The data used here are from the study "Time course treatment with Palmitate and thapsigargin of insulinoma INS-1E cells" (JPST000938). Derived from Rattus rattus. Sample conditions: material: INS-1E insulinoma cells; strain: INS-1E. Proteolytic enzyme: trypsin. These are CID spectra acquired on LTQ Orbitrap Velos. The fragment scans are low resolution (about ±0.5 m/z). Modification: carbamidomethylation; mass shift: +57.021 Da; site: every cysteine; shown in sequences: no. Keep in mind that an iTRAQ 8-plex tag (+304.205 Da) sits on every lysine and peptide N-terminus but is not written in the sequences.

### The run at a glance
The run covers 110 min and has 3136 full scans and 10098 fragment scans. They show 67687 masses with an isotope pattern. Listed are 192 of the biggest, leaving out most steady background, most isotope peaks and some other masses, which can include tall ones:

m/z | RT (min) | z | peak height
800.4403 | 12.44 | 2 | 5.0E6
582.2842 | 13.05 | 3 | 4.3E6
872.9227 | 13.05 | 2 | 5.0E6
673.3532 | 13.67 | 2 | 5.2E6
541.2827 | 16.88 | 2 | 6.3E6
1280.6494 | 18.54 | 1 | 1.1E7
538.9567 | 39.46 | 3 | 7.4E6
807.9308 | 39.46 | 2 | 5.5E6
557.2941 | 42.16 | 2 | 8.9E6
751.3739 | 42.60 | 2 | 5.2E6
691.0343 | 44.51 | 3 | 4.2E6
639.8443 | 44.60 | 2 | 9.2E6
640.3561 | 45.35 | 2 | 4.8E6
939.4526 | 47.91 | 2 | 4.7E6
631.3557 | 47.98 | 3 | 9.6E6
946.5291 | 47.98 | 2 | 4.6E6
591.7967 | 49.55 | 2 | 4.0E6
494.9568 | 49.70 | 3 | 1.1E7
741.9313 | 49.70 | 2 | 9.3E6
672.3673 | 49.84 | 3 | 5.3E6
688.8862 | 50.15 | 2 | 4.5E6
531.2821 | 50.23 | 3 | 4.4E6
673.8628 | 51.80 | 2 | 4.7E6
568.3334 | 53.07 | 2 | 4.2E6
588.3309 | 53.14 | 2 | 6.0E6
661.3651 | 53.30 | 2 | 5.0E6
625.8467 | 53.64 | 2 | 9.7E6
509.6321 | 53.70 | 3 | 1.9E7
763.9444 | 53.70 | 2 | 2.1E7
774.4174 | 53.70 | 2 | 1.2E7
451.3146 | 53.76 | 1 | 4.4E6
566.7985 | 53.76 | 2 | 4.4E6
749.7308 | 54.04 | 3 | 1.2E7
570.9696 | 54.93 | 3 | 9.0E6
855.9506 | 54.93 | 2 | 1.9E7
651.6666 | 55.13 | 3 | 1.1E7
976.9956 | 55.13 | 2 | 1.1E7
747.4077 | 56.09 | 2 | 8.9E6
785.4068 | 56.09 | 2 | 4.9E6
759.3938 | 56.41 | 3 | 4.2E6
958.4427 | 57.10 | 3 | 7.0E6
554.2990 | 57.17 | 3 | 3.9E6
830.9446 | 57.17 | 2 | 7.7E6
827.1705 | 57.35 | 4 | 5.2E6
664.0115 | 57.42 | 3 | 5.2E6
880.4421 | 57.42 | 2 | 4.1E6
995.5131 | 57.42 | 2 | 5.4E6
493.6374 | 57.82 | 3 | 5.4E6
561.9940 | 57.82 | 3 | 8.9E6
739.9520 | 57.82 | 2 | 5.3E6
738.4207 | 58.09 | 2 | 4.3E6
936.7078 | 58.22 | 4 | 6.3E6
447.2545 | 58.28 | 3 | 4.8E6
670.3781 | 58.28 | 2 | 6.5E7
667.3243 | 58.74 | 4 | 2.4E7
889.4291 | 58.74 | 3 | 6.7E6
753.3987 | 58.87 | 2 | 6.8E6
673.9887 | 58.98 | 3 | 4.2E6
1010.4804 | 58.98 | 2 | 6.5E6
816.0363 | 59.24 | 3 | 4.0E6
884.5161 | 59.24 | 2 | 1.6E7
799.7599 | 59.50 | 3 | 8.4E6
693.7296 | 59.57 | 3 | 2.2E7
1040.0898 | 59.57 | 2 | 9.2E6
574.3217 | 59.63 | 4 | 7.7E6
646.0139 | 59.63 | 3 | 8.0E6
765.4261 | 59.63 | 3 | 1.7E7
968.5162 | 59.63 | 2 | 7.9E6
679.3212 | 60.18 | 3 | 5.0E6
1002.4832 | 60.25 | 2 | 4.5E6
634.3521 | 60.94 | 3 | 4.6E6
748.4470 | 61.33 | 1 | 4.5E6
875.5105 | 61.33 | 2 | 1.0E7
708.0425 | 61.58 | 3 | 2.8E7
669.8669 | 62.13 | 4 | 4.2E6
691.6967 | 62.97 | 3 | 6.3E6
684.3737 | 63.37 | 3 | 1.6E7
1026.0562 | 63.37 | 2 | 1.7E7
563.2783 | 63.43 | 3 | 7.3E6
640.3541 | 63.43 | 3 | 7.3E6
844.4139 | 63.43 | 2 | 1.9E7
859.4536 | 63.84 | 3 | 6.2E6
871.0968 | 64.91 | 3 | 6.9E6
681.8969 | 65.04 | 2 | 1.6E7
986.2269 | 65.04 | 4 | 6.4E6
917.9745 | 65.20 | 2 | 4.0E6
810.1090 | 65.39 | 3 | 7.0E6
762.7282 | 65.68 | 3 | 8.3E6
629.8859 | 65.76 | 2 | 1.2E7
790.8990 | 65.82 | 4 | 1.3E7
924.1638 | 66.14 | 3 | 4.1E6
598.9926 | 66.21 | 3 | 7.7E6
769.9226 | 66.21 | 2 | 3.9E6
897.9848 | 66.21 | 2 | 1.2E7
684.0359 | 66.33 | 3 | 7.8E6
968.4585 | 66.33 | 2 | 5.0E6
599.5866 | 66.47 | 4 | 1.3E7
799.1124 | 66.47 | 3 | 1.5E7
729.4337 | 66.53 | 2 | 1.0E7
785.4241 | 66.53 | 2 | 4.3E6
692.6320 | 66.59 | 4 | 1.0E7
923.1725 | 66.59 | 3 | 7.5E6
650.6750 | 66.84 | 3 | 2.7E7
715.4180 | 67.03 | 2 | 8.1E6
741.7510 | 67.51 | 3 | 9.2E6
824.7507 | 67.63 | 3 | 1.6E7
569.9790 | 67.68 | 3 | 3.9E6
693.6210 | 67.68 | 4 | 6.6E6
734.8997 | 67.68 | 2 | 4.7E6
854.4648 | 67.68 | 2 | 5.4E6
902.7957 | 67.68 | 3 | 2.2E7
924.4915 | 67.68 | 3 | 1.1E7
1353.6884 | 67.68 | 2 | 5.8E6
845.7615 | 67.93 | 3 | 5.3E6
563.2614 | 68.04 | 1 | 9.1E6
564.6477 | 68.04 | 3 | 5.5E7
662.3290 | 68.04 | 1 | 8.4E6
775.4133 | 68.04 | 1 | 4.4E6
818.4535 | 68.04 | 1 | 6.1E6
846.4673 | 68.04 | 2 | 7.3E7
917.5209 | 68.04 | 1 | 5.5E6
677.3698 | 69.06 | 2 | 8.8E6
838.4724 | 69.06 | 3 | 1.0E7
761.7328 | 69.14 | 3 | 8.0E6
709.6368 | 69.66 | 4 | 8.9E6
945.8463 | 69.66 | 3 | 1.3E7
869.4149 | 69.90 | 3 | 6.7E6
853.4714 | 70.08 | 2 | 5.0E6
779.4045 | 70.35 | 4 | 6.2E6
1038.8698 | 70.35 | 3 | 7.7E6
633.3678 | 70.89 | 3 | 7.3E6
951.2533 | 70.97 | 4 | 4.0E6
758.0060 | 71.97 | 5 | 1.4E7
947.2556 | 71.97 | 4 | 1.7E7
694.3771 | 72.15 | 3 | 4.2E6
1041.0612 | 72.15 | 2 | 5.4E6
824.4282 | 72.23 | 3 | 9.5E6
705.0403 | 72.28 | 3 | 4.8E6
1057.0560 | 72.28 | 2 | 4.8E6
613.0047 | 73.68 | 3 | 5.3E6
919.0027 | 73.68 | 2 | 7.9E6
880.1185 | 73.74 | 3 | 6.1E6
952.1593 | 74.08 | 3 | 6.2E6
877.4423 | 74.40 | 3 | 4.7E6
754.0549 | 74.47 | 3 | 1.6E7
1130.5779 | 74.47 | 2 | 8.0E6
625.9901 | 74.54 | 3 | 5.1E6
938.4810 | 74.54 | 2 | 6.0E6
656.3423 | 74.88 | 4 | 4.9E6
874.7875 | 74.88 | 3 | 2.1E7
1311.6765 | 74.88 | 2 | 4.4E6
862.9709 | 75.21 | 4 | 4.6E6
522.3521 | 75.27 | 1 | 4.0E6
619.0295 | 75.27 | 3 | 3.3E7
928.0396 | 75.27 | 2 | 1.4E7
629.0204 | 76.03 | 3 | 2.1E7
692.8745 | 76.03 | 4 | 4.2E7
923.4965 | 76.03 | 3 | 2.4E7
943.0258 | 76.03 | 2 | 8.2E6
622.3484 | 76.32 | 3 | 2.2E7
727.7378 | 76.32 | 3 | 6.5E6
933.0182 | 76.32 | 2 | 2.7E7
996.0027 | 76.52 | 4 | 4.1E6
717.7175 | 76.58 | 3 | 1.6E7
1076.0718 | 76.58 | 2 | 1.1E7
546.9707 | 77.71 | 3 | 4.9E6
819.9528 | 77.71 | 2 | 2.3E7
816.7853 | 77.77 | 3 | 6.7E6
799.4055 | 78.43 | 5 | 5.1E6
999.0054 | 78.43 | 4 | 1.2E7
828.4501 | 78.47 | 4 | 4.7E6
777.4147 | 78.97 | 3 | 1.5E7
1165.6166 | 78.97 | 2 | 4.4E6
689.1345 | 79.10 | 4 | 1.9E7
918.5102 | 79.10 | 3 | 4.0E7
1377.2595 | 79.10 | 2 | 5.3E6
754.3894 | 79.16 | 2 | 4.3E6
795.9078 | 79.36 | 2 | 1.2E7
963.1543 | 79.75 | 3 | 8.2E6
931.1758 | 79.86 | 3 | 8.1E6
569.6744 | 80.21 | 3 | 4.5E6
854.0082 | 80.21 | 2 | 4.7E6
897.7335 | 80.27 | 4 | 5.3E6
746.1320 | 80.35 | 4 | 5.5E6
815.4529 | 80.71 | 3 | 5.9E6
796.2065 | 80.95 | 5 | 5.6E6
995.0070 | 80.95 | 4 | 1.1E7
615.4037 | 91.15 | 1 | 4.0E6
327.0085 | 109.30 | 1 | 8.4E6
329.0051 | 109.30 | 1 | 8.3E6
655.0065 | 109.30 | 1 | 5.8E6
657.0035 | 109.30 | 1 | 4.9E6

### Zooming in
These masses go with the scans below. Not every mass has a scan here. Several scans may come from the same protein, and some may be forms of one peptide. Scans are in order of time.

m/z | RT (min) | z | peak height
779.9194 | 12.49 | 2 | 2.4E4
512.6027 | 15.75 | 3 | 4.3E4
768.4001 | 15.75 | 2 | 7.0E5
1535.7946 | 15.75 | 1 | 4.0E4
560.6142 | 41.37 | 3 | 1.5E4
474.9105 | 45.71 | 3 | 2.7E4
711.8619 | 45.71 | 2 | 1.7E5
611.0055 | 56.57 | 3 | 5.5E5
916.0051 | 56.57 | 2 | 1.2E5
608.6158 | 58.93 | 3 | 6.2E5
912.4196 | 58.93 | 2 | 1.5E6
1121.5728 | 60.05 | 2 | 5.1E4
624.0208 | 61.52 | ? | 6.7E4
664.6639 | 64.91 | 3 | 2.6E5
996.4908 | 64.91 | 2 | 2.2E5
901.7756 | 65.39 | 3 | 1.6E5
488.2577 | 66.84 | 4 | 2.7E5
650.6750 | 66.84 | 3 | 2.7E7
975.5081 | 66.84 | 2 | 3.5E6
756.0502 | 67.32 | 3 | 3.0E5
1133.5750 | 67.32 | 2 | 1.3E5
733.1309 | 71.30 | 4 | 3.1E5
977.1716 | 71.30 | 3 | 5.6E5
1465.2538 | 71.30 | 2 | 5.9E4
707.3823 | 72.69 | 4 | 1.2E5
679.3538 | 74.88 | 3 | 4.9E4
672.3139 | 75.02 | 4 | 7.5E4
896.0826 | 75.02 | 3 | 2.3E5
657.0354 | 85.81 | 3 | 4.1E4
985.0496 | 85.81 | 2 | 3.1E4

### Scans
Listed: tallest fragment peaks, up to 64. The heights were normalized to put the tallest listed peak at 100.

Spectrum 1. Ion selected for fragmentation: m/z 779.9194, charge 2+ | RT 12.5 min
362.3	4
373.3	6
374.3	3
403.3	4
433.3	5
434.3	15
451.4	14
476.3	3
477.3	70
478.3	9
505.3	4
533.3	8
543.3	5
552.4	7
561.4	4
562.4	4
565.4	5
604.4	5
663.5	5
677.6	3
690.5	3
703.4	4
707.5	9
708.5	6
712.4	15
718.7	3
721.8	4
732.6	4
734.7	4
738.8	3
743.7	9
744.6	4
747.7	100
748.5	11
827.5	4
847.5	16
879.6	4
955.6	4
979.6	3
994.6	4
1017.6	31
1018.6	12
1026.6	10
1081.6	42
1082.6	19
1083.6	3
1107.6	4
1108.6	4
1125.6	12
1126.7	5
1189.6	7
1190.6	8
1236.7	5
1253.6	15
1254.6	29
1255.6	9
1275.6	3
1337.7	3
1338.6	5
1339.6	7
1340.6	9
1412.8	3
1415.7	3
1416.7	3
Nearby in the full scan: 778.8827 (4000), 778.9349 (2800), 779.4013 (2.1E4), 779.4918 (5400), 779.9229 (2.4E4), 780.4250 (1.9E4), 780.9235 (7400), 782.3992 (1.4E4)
Best match: EVAQDCTK [99%]
Annotated peaks: [(433.3, "y1-H2O"), (434.3, "b1"), (451.4, "y1"), (505.3, "a2"), (533.3, "b2"), (552.4, "y2"), (604.4, "b3"), (712.4, "y3"), (732.6, "b4"), (827.5, "y4"), (847.5, "b5"), (955.6, "y5"), (979.6, "a6"), (1026.6, "y6"), (1107.6, "y7-H2O"), (1125.6, "y7"), (1126.7, "y7+i")]

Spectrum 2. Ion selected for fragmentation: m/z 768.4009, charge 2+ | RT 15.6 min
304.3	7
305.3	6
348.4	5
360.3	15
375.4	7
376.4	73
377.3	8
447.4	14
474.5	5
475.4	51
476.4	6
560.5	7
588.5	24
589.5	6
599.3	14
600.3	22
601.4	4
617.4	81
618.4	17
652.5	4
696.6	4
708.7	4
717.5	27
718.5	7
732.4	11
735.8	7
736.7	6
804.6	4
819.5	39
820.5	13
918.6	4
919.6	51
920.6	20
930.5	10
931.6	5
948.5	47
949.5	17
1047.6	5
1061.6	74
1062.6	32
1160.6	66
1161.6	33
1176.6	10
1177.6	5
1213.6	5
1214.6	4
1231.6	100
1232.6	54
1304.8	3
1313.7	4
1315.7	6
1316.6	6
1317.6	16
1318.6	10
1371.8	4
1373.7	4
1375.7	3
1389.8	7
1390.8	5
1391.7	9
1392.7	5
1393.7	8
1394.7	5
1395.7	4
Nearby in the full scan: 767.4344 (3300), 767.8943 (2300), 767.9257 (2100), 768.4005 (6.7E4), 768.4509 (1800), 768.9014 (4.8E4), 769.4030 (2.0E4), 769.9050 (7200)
Best match: AVIESDQEQGR [99%]
Annotated peaks: [(348.4, "a1"), (360.3, "y3"), (376.4, "b1"), (377.3, "b1+i"), (447.4, "a2"), (475.4, "b2"), (476.4, "b2+i"), (560.5, "a3"), (588.5, "b3"), (589.5, "b3+i"), (599.3, "y5-H2O"), (600.3, "y5-NH3"), (601.4, "y5-NH3+i"), (617.4, "y5"), (618.4, "y5+i"), (717.5, "b4"), (718.5, "b4+i"), (732.4, "y6"), (804.6, "b5"), (819.5, "y7"), (820.5, "y7+i"), (919.6, "b6"), (920.6, "b6+i"), (930.5, "y8-H2O"), (931.6, "y8-H2O+i"), (948.5, "y8"), (949.5, "y8+i"), (1047.6, "b7"), (1061.6, "y9"), (1062.6, "y9+i"), (1160.6, "y10"), (1161.6, "y10+i"), (1176.6, "b8"), (1177.6, "b8+i"), (1304.8, "b9")]

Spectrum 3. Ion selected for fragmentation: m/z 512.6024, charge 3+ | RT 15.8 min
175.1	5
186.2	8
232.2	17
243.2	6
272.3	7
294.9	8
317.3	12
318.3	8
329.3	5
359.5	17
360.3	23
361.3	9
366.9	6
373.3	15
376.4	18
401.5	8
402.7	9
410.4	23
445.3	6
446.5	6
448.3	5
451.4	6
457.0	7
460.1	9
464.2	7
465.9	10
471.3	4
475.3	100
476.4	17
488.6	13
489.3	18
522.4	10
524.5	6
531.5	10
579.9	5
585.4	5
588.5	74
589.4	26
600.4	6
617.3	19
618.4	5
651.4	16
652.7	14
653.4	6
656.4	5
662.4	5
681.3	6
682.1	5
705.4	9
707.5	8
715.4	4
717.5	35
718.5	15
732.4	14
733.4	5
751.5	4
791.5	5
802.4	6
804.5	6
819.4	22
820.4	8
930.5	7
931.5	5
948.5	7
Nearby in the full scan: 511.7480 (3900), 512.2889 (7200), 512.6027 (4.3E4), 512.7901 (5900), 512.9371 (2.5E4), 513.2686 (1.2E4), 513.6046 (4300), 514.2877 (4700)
The same neutral mass as scan 2, in a different charge state and at about the same time. Recurring here: that scan's b3, b4, b5, y3, y5, y6, y7 and y8.
Best match: AVIESDQEQGR [99%]
Annotated peaks: [(175.1, "y1"), (232.2, "y2"), (294.9, "b3²⁺"), (359.5, "b4²⁺"), (360.3, "y3"), (366.9, "y6²⁺"), (376.4, "b1"), (402.7, "b5²⁺"), (410.4, "y7²⁺"), (465.9, "y8-H2O²⁺"), (471.3, "y4-H2O"), (489.3, "y4"), (522.4, "y9-H2O²⁺"), (524.5, "b7²⁺"), (531.5, "y9²⁺"), (579.9, "b8-H2O²⁺"), (588.5, "b3"), (589.4, "b3+i"), (600.4, "y5-NH3"), (617.3, "y5"), (618.4, "y5+i"), (715.4, "y6-NH3"), (717.5, "b4"), (718.5, "b4+i"), (732.4, "y6"), (733.4, "y6+i"), (802.4, "y7-NH3"), (804.5, "b5"), (819.4, "y7"), (820.4, "y7+i"), (930.5, "y8-H2O"), (948.5, "y8")]

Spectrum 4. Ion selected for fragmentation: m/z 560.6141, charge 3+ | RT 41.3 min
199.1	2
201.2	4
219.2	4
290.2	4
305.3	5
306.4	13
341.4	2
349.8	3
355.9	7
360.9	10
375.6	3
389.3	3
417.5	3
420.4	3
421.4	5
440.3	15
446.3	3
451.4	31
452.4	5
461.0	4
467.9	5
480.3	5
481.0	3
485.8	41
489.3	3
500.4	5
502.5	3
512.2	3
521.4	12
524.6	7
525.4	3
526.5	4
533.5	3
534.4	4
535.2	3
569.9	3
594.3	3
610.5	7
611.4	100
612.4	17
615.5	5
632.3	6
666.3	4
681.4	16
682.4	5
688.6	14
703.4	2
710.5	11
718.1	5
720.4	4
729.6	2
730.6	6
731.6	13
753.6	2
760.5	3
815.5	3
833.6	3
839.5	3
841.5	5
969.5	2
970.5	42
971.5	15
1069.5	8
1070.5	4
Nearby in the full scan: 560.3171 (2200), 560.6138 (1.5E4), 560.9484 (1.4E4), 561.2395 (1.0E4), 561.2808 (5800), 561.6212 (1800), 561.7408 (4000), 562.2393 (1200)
Best match: N[Deamidated]GGFCEVCK [98%]
Annotated peaks: [(306.4, "y2²⁺"), (451.4, "y1"), (452.4, "y1+i"), (485.8, "b6²⁺"), (500.4, "y5²⁺"), (534.4, "b3"), (611.4, "y2"), (612.4, "y2+i"), (681.4, "b4"), (682.4, "b4+i"), (710.5, "y3"), (839.5, "y4"), (841.5, "b5"), (970.5, "b6"), (971.5, "b6+i"), (1069.5, "b7"), (1070.5, "b7+i")]

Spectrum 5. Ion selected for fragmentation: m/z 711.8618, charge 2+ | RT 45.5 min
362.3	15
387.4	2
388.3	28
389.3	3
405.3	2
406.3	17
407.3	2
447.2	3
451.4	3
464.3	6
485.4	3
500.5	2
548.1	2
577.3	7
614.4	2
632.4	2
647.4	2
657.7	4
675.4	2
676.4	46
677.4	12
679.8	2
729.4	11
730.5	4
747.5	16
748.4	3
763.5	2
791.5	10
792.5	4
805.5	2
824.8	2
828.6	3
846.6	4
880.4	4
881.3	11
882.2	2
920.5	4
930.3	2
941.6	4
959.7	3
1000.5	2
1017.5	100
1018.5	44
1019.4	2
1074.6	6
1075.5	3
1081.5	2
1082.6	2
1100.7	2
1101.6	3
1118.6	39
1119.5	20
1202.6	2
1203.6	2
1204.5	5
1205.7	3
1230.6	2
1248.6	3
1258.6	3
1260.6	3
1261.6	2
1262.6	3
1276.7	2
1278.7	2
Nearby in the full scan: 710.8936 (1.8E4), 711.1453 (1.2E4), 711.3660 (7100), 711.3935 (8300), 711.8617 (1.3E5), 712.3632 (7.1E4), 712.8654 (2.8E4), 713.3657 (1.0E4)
Best match: TPEDVICER [99%]
Annotated peaks: [(406.3, "b1"), (407.3, "b1+i"), (447.2, "y3-NH3"), (464.3, "y3"), (485.4, "b2-H2O"), (577.3, "y4"), (614.4, "b3-H2O"), (632.4, "b3"), (676.4, "y5"), (677.4, "y5+i"), (729.4, "b4-H2O"), (730.5, "b4-H2O+i"), (747.5, "b4"), (748.4, "b4+i"), (791.5, "y6"), (792.5, "y6+i"), (828.6, "b5-H2O"), (846.6, "b5"), (920.5, "y7"), (941.6, "b6-H2O"), (959.7, "b6"), (1000.5, "y8-NH3"), (1017.5, "y8"), (1018.5, "y8+i"), (1101.6, "b7-H2O"), (1230.6, "b8-H2O"), (1248.6, "b8")]

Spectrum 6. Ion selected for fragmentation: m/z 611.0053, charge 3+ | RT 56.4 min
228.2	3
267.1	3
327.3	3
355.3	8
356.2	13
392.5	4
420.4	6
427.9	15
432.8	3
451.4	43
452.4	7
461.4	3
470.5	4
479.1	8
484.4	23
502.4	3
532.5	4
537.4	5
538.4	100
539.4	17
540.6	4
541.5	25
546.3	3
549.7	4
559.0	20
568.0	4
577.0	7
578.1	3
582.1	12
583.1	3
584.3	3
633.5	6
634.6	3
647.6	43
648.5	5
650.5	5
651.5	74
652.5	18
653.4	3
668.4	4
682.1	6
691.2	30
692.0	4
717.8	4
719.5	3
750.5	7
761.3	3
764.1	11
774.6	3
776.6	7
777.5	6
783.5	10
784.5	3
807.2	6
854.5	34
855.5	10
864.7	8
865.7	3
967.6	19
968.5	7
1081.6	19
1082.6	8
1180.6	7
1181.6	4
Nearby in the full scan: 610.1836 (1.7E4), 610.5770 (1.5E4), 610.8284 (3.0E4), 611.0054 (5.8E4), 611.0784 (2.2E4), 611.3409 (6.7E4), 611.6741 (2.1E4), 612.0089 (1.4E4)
Best match: DTM[Oxidation]DAINVLSK [99%]
Annotated peaks: [(420.4, "b1"), (427.9, "b5²⁺"), (432.8, "y5²⁺"), (451.4, "y1"), (452.4, "y1+i"), (484.4, "b6²⁺"), (538.4, "y2"), (539.4, "y2+i"), (541.5, "b7²⁺"), (582.1, "b8-H2O²⁺"), (633.5, "y3-H2O"), (634.6, "y3-H2O+i"), (647.6, "b9²⁺"), (651.5, "y3"), (652.5, "y3+i"), (668.4, "b3"), (691.2, "b10²⁺"), (750.5, "y4"), (783.5, "b4"), (784.5, "b4+i"), (854.5, "b5"), (855.5, "b5+i"), (864.7, "y5"), (865.7, "y5+i"), (967.6, "b6"), (968.5, "b6+i"), (1081.6, "b7"), (1082.6, "b7+i"), (1180.6, "b8"), (1181.6, "b8+i")]

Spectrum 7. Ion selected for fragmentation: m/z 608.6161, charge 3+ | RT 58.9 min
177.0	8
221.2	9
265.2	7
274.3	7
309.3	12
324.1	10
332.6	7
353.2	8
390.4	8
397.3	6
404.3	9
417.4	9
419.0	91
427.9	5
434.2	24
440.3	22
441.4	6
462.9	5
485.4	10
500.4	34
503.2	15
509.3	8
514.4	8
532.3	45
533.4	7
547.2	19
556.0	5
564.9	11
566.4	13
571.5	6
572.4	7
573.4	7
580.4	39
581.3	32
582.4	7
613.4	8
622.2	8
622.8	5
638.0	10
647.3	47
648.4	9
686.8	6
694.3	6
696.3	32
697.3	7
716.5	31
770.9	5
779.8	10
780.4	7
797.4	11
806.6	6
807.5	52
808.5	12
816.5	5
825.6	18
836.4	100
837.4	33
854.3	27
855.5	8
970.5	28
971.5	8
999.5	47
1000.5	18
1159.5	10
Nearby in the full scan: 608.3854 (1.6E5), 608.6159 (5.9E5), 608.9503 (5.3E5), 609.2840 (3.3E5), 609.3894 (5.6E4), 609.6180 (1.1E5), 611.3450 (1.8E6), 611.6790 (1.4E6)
Best match: NIDCYGTDFCVR [99%]
Annotated peaks: [(324.1, "b3²⁺"), (404.3, "b4²⁺"), (427.9, "y7²⁺"), (434.2, "y3"), (500.4, "y8-H2O²⁺"), (509.3, "y8²⁺"), (514.4, "b6²⁺ or b2-H2O"), (532.3, "b2"), (533.4, "b2+i"), (556.0, "b7-H2O²⁺"), (564.9, "b7²⁺"), (580.4, "y9-H2O²⁺"), (581.3, "y4"), (582.4, "y4+i"), (613.4, "b8-H2O²⁺"), (622.2, "b8²⁺"), (686.8, "b9-H2O²⁺"), (694.3, "y11-H2O²⁺"), (696.3, "y5"), (697.3, "y5+i"), (797.4, "y6"), (807.5, "b4"), (808.5, "b4+i"), (816.5, "b11-H2O²⁺"), (825.6, "b11²⁺"), (854.3, "y7"), (855.5, "y7+i"), (970.5, "b5"), (971.5, "b5+i"), (1159.5, "y9-H2O")]

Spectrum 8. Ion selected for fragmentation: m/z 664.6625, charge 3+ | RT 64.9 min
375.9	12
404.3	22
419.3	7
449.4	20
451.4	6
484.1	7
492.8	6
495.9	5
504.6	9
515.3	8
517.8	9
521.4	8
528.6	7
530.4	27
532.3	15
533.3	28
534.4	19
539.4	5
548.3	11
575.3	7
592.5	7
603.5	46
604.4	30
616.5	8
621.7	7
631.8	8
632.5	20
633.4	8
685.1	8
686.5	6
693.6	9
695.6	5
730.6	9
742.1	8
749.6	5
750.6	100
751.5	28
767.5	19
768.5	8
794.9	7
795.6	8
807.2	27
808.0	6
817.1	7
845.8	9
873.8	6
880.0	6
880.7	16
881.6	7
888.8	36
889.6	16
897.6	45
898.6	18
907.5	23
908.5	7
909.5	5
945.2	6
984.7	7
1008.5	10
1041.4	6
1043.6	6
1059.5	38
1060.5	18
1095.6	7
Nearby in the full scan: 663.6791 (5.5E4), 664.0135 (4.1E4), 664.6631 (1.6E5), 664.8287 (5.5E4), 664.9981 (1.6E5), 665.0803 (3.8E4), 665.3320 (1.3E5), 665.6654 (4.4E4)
Best match: NIAFFSTN[Deamidated]CVEGTAR [95%]
Annotated peaks: [(375.9, "b4²⁺"), (404.3, "y4"), (419.3, "b1"), (532.3, "b2"), (533.3, "y5"), (548.3, "y10²⁺"), (603.5, "b3"), (632.5, "y6"), (633.4, "y6+i"), (730.6, "b10²⁺"), (750.6, "b4"), (751.5, "b4+i"), (897.6, "b5"), (898.6, "b5+i"), (907.5, "y8"), (908.5, "y8+i"), (984.7, "b6"), (1008.5, "y9"), (1095.6, "y10")]

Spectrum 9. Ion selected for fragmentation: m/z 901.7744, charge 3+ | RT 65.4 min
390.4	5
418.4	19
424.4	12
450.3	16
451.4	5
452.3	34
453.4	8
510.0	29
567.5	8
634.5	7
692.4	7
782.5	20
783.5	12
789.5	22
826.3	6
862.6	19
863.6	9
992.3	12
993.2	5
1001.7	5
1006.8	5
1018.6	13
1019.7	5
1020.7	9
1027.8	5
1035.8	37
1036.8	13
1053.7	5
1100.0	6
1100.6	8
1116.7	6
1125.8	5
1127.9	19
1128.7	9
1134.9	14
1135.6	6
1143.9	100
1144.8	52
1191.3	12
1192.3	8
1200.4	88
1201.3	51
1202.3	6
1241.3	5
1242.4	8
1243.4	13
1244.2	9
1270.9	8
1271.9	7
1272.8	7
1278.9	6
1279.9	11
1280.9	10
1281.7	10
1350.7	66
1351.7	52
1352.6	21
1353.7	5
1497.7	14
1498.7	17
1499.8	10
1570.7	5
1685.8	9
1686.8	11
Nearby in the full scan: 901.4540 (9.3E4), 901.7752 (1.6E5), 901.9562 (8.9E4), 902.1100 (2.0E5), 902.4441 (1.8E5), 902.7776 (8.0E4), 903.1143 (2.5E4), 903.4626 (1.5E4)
Best match: ISESGQFSD[Dehydrated]GFEDRGLLESSTR [50%]; else ISESGQFSDGFE[Dehydrated]DRGLLESSTR [20%]; else ISESGQFSDGFED[Dehydrated]RGLLESSTR [10%]; else ISESGQFS[Dehydrated]DGFEDRGLLESSTR [5%]
These differ only in where the modification sits.
Annotated peaks (best match): [(390.4, "a1"), (418.4, "b1"), (450.3, "y4"), (451.4, "y4+i"), (510.0, "y9²⁺"), (567.5, "y10²⁺"), (634.5, "b3"), (692.4, "y6"), (782.5, "y14²⁺"), (826.3, "y15²⁺"), (862.6, "y8"), (863.6, "y8+i"), (992.3, "y18²⁺"), (1001.7, "y9-NH3"), (1006.8, "b16²⁺"), (1018.6, "y9"), (1019.7, "y9+i"), (1035.8, "y19²⁺"), (1053.7, "b7"), (1100.0, "y20²⁺"), (1116.7, "y10-NH3"), (1127.9, "b18²⁺"), (1143.9, "y21²⁺"), (1570.7, "b12"), (1685.8, "b13"), (1686.8, "b13+i")]

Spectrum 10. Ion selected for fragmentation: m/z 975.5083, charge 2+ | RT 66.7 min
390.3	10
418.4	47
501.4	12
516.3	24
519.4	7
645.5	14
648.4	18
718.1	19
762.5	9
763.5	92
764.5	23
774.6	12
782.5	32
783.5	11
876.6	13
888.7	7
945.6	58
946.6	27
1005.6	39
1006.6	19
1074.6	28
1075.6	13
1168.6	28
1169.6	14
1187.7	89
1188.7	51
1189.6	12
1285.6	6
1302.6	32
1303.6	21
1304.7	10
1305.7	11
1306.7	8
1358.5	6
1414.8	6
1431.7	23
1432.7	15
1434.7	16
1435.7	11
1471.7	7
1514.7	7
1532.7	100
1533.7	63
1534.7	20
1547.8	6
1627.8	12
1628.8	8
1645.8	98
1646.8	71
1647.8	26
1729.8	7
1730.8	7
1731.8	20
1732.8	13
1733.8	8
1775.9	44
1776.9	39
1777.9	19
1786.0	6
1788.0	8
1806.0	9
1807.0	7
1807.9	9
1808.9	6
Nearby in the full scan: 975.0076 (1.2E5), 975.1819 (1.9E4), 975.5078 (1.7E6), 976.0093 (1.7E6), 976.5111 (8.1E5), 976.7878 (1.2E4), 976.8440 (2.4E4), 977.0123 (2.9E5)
Best match: LTEDLEYHELLDR [99%]
Annotated peaks: [(390.3, "a1"), (418.4, "b1"), (501.4, "b2-H2O"), (516.3, "y4"), (519.4, "b2"), (645.5, "y5"), (648.4, "b3"), (718.1, "b9²⁺"), (763.5, "b4"), (764.5, "b4+i"), (774.6, "b10²⁺"), (782.5, "y6"), (783.5, "y6+i"), (876.6, "b5"), (888.7, "b12²⁺"), (945.6, "y7"), (946.6, "y7+i"), (1005.6, "b6"), (1006.6, "b6+i"), (1074.6, "y8"), (1075.6, "y8+i"), (1168.6, "b7"), (1187.7, "y9"), (1188.7, "y9+i"), (1285.6, "y10-NH3"), (1302.6, "y10"), (1303.6, "y10+i"), (1305.7, "b8"), (1306.7, "b8+i"), (1414.8, "y11-NH3"), (1431.7, "y11"), (1432.7, "y11+i"), (1434.7, "b9"), (1435.7, "b9+i"), (1514.7, "y12-H2O"), (1532.7, "y12"), (1533.7, "y12+i"), (1547.8, "b10"), (1775.9, "b12"), (1776.9, "b12+i")]

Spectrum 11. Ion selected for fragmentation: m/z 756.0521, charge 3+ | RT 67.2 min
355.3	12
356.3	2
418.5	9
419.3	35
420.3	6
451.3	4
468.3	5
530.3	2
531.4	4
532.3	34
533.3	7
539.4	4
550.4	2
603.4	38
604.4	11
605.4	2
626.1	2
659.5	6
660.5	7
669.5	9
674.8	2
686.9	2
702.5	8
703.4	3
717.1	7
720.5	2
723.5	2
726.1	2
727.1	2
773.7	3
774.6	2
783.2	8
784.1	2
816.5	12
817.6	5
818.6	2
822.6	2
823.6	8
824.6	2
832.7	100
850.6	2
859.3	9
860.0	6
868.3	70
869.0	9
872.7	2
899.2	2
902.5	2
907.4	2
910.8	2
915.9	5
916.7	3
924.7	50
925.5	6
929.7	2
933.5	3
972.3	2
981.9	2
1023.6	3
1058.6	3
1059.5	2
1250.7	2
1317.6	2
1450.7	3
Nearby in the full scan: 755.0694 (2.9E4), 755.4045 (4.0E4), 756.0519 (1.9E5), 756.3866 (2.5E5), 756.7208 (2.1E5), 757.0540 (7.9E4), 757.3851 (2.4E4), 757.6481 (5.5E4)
Best match: LLQNCSDDSLNVALPM[Oxidation]R [99%]
Annotated peaks: [(418.5, "b1"), (419.3, "y3"), (420.3, "y3+i"), (531.4, "b2"), (532.3, "y4"), (533.3, "y4+i"), (603.4, "y5"), (604.4, "y5+i"), (659.5, "b3"), (660.5, "b9-H2O²⁺"), (669.5, "b9²⁺"), (702.5, "y6"), (703.4, "y6+i"), (717.1, "b10-H2O²⁺"), (773.7, "b4"), (783.2, "b11²⁺"), (816.5, "y7"), (817.6, "y7+i"), (823.6, "b12-H2O²⁺"), (832.7, "b12²⁺"), (859.3, "b13-H2O²⁺ or y15-H2O²⁺"), (868.3, "b13²⁺ or y15²⁺"), (924.7, "b14²⁺"), (933.5, "b5"), (1250.7, "b8"), (1450.7, "b10")]

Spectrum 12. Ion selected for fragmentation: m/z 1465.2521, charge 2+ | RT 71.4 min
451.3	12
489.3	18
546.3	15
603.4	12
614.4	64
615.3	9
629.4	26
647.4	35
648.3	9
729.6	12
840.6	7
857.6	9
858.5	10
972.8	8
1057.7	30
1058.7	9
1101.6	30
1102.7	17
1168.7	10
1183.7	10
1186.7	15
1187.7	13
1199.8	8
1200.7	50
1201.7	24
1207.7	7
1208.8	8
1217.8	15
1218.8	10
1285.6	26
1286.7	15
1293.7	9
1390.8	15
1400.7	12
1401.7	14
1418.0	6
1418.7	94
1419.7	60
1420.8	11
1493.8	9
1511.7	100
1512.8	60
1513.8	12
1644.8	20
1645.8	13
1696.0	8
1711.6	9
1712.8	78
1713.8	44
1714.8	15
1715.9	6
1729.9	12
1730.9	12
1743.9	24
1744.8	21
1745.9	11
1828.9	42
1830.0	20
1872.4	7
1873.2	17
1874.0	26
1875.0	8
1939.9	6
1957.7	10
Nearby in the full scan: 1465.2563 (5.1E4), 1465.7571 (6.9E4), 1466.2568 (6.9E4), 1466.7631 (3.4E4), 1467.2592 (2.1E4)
Best match: ALGTPNNEVW[Dioxidation]PEVESLQDYK [90%]
Annotated peaks: [(451.3, "y1"), (489.3, "b2"), (546.3, "b3"), (614.4, "y2"), (615.3, "y2+i"), (629.4, "b4-H2O"), (647.4, "b4"), (648.3, "b4+i"), (729.6, "y3"), (840.6, "b6-H2O"), (857.6, "y4"), (858.5, "b6"), (1057.7, "y6"), (1058.7, "y6+i"), (1101.6, "b8"), (1102.7, "b8+i"), (1168.7, "y7-H2O"), (1183.7, "b9-NH3 or y17-H2O²⁺"), (1186.7, "y7"), (1187.7, "y7+i"), (1200.7, "b9"), (1201.7, "b9+i"), (1285.6, "y8"), (1286.7, "y8+i"), (1400.7, "b10-H2O"), (1401.7, "b10-NH3"), (1418.7, "b10"), (1419.7, "b10+i"), (1493.8, "y10-H2O"), (1511.7, "y10"), (1512.8, "y10+i"), (1644.8, "b12"), (1645.8, "b12+i"), (1729.9, "y11"), (1730.9, "y11+i"), (1743.9, "b13"), (1744.8, "b13+i"), (1828.9, "y12"), (1830.0, "y12+i"), (1939.9, "y13-H2O")]

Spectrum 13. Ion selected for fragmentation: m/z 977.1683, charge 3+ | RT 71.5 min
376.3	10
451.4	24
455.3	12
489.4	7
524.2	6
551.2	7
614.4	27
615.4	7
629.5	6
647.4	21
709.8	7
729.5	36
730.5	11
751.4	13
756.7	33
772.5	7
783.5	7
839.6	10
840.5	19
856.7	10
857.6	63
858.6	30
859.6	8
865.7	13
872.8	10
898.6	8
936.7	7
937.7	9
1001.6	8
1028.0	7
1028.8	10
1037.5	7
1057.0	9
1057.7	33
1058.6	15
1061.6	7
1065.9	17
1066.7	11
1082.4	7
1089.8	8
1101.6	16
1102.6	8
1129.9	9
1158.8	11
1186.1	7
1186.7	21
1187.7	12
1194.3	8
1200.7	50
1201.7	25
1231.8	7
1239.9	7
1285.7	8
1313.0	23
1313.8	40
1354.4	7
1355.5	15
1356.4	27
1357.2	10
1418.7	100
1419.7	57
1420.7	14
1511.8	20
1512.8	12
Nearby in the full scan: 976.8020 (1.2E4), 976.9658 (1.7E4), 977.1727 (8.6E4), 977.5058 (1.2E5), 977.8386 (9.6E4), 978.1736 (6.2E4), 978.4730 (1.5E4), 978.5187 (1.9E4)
Same neutral mass as scan 12, at another charge and at about the same time. Recurring here: that scan's y1, y2, y3, y4, y6, y7, y8 and y10.
Best match: ALGTPNNEVW[Dioxidation]PEVESLQDYK [90%]
Annotated peaks: [(376.3, "b1"), (451.4, "y1"), (489.4, "b2"), (614.4, "y2"), (615.4, "y2+i"), (629.5, "b4-H2O"), (647.4, "b4"), (729.5, "y3"), (730.5, "y3+i"), (756.7, "y10²⁺"), (839.6, "y4-H2O"), (840.5, "b6-H2O or y4-NH3"), (856.7, "y11-H2O²⁺"), (857.6, "y4"), (865.7, "y11²⁺"), (872.8, "b13²⁺"), (1057.7, "y6"), (1058.6, "y6+i"), (1101.6, "b8"), (1102.6, "b8+i"), (1158.8, "b18²⁺"), (1186.7, "y7"), (1187.7, "y7+i"), (1200.7, "b9"), (1201.7, "b9+i"), (1285.7, "y8"), (1418.7, "b10"), (1419.7, "b10+i"), (1511.8, "y10"), (1512.8, "y10+i")]

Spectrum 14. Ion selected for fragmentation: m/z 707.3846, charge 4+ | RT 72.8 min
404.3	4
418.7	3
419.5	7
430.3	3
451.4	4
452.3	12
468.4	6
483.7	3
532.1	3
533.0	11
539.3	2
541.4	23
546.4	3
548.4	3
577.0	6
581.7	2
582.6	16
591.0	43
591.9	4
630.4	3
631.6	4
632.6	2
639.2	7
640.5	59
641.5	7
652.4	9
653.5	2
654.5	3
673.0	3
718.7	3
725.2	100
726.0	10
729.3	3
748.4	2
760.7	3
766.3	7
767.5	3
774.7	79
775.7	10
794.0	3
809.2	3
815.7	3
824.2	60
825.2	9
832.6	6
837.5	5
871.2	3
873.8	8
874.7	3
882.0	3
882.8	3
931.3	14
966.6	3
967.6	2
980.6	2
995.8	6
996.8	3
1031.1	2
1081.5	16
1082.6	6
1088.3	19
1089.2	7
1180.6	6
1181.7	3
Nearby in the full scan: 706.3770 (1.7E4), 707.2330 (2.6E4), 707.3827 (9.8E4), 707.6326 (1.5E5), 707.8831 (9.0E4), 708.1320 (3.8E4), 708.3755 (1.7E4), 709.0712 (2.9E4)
Best match: M[Oxidation]SINAEDVVVGDLVEVKGGDR [99%]
Annotated peaks: [(404.3, "y4"), (452.3, "b1"), (533.0, "y7²⁺"), (539.3, "b2"), (541.4, "b7²⁺"), (582.6, "y8²⁺ or y14³⁺"), (591.0, "b8²⁺"), (640.5, "b9²⁺"), (652.4, "b3"), (653.5, "b3+i"), (725.2, "y11²⁺"), (748.4, "b4-H2O"), (774.7, "y12²⁺"), (824.2, "y13²⁺"), (837.5, "b5"), (931.3, "y15²⁺"), (966.6, "b6"), (1031.1, "y17²⁺"), (1081.5, "b7"), (1082.6, "b7+i"), (1088.3, "y18²⁺"), (1180.6, "b8"), (1181.7, "b8+i")]

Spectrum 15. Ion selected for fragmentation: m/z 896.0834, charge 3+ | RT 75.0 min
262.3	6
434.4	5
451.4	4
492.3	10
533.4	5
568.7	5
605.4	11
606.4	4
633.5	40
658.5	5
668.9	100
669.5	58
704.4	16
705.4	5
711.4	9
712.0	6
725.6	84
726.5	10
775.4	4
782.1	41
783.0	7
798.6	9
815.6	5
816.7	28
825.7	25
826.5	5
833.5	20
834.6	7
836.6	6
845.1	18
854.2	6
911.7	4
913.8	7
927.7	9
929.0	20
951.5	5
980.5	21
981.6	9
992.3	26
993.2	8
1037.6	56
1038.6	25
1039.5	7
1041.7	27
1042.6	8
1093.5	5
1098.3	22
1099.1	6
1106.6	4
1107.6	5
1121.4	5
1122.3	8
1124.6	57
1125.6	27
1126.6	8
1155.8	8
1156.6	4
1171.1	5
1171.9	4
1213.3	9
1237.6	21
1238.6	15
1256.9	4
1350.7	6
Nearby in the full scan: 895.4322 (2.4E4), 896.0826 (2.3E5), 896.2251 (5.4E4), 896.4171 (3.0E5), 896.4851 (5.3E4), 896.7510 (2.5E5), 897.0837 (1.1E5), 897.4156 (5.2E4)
Best match: ESHCSCAEALLSGFEVIDDSR [99%]
Annotated peaks: [(262.3, "y2"), (434.4, "b1"), (492.3, "y4"), (533.4, "b6²⁺"), (568.7, "b7²⁺"), (605.4, "y5"), (606.4, "y5+i"), (633.5, "b8²⁺"), (658.5, "b3"), (668.9, "b9²⁺"), (704.4, "y6"), (705.4, "y6+i"), (711.4, "y13²⁺"), (725.6, "b10²⁺"), (782.1, "b11²⁺"), (816.7, "b12-H2O²⁺"), (825.7, "b12²⁺"), (833.5, "y7"), (834.6, "y7+i"), (845.1, "b13-H2O²⁺"), (854.2, "b13²⁺"), (927.7, "b14²⁺"), (980.5, "y8"), (981.6, "y8+i"), (992.3, "b15²⁺"), (1037.6, "y9"), (1038.6, "y9+i"), (1041.7, "b16²⁺"), (1098.3, "b17²⁺"), (1106.6, "y10-H2O"), (1107.6, "y10-NH3"), (1124.6, "y10"), (1125.6, "y10+i"), (1155.8, "b18²⁺"), (1213.3, "b19²⁺"), (1237.6, "y11 or a8"), (1256.9, "b20²⁺"), (1350.7, "y12")]

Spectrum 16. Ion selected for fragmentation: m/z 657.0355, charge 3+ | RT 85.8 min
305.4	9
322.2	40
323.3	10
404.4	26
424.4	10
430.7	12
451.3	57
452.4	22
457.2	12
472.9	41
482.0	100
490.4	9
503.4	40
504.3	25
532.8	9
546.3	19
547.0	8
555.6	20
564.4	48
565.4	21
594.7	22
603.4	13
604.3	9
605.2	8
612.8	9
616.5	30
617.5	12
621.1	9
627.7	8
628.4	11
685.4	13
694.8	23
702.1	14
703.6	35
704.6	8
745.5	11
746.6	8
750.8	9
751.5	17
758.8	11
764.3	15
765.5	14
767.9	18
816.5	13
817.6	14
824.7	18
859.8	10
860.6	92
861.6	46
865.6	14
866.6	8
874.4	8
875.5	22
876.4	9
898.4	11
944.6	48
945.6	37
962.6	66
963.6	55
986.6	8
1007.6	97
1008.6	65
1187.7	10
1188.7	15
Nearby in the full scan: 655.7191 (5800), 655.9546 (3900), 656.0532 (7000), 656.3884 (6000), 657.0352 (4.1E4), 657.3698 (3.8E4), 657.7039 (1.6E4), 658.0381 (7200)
Best match: VVLEDFPTISLEFR [99%]
Annotated peaks: [(322.2, "y2"), (404.4, "b1"), (451.3, "y3"), (452.4, "y3+i"), (482.0, "y8²⁺"), (503.4, "b2"), (555.6, "y9²⁺"), (564.4, "y4"), (565.4, "y4+i"), (603.4, "b8²⁺"), (612.8, "y10²⁺"), (616.5, "b3"), (617.5, "b3+i"), (703.6, "b10²⁺"), (745.5, "b4"), (824.7, "b12²⁺"), (860.6, "b5"), (861.6, "b5+i"), (865.6, "y7"), (866.6, "y7+i"), (962.6, "y8"), (1007.6, "b6"), (1008.6, "b6+i"), (1187.7, "b8-H2O")]

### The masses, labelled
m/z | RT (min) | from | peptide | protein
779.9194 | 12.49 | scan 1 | EVAQDCTK | Tomm70
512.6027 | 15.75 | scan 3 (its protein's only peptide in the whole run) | AVIESDQEQGR | Scrn1 (rests on one peptide)
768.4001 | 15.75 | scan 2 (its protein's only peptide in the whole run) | AVIESDQEQGR | Scrn1 (rests on one peptide)
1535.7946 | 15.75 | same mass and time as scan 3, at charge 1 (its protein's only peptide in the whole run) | AVIESDQEQGR | Scrn1 (rests on one peptide)
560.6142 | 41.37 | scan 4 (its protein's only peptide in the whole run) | N[Deamidated]GGFCEVCK | Psap (rests on one peptide)
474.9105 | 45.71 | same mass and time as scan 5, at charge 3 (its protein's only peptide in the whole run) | TPEDVICER | Ankle2 (rests on one peptide)
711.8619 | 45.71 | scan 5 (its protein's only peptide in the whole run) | TPEDVICER | Ankle2 (rests on one peptide)
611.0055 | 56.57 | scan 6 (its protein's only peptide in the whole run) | DTM[Oxidation]DAINVLSK | Pus7 (rests on one peptide)
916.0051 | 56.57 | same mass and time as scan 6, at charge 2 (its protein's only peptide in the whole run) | DTM[Oxidation]DAINVLSK | Pus7 (rests on one peptide)
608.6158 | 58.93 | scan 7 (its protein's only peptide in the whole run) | NIDCYGTDFCVR | Mboat7 (rests on one peptide)
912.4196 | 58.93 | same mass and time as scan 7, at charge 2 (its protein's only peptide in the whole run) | NIDCYGTDFCVR | Mboat7 (rests on one peptide)
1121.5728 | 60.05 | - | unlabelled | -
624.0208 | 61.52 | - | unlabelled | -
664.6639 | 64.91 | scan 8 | NIAFFSTN[Deamidated]CVEGTAR | Atp1a1
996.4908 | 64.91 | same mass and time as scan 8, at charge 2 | NIAFFSTN[Deamidated]CVEGTAR | Atp1a1
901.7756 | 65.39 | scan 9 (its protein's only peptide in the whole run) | ISESGQFSD[Dehydrated]GFEDRGLLESSTR (site uncertain) | Tmem163 (rests on one peptide)
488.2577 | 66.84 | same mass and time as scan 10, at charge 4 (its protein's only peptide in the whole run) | LTEDLEYHELLDR | Osbp (rests on one peptide)
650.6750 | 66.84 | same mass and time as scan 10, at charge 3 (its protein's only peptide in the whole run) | LTEDLEYHELLDR | Osbp (rests on one peptide)
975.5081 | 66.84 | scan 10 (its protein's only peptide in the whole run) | LTEDLEYHELLDR | Osbp (rests on one peptide)
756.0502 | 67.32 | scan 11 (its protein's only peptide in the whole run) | LLQNCSDDSLNVALPM[Oxidation]R | Ube3c (rests on one peptide)
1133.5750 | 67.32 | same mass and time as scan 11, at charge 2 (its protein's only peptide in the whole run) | LLQNCSDDSLNVALPM[Oxidation]R | Ube3c (rests on one peptide)
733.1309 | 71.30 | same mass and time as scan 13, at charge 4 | ALGTPNNEVW[Dioxidation]PEVESLQDYK | Cdk1
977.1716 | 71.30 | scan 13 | ALGTPNNEVW[Dioxidation]PEVESLQDYK | Cdk1
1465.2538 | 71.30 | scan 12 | ALGTPNNEVW[Dioxidation]PEVESLQDYK | Cdk1
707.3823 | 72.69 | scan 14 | M[Oxidation]SINAEDVVVGDLVEVKGGDR | Atp1a1
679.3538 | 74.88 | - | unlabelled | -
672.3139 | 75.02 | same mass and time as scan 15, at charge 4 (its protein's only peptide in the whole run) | ESHCSCAEALLSGFEVIDDSR | Adcy9 (rests on one peptide)
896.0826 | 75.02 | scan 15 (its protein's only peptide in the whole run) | ESHCSCAEALLSGFEVIDDSR | Adcy9 (rests on one peptide)
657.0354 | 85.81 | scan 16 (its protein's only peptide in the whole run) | VVLEDFPTISLEFR | Fdft1 (rests on one peptide)
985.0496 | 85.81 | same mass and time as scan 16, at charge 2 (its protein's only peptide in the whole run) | VVLEDFPTISLEFR | Fdft1 (rests on one peptide)

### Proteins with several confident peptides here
- Scans 8 and 14: 2 peptides of Sodium/potassium-transporting ATPase subunit alpha-1 (Atp1a1, P06685, Rattus norvegicus). These scans cover residues 178-198 and 241-255 of its 1023 residues.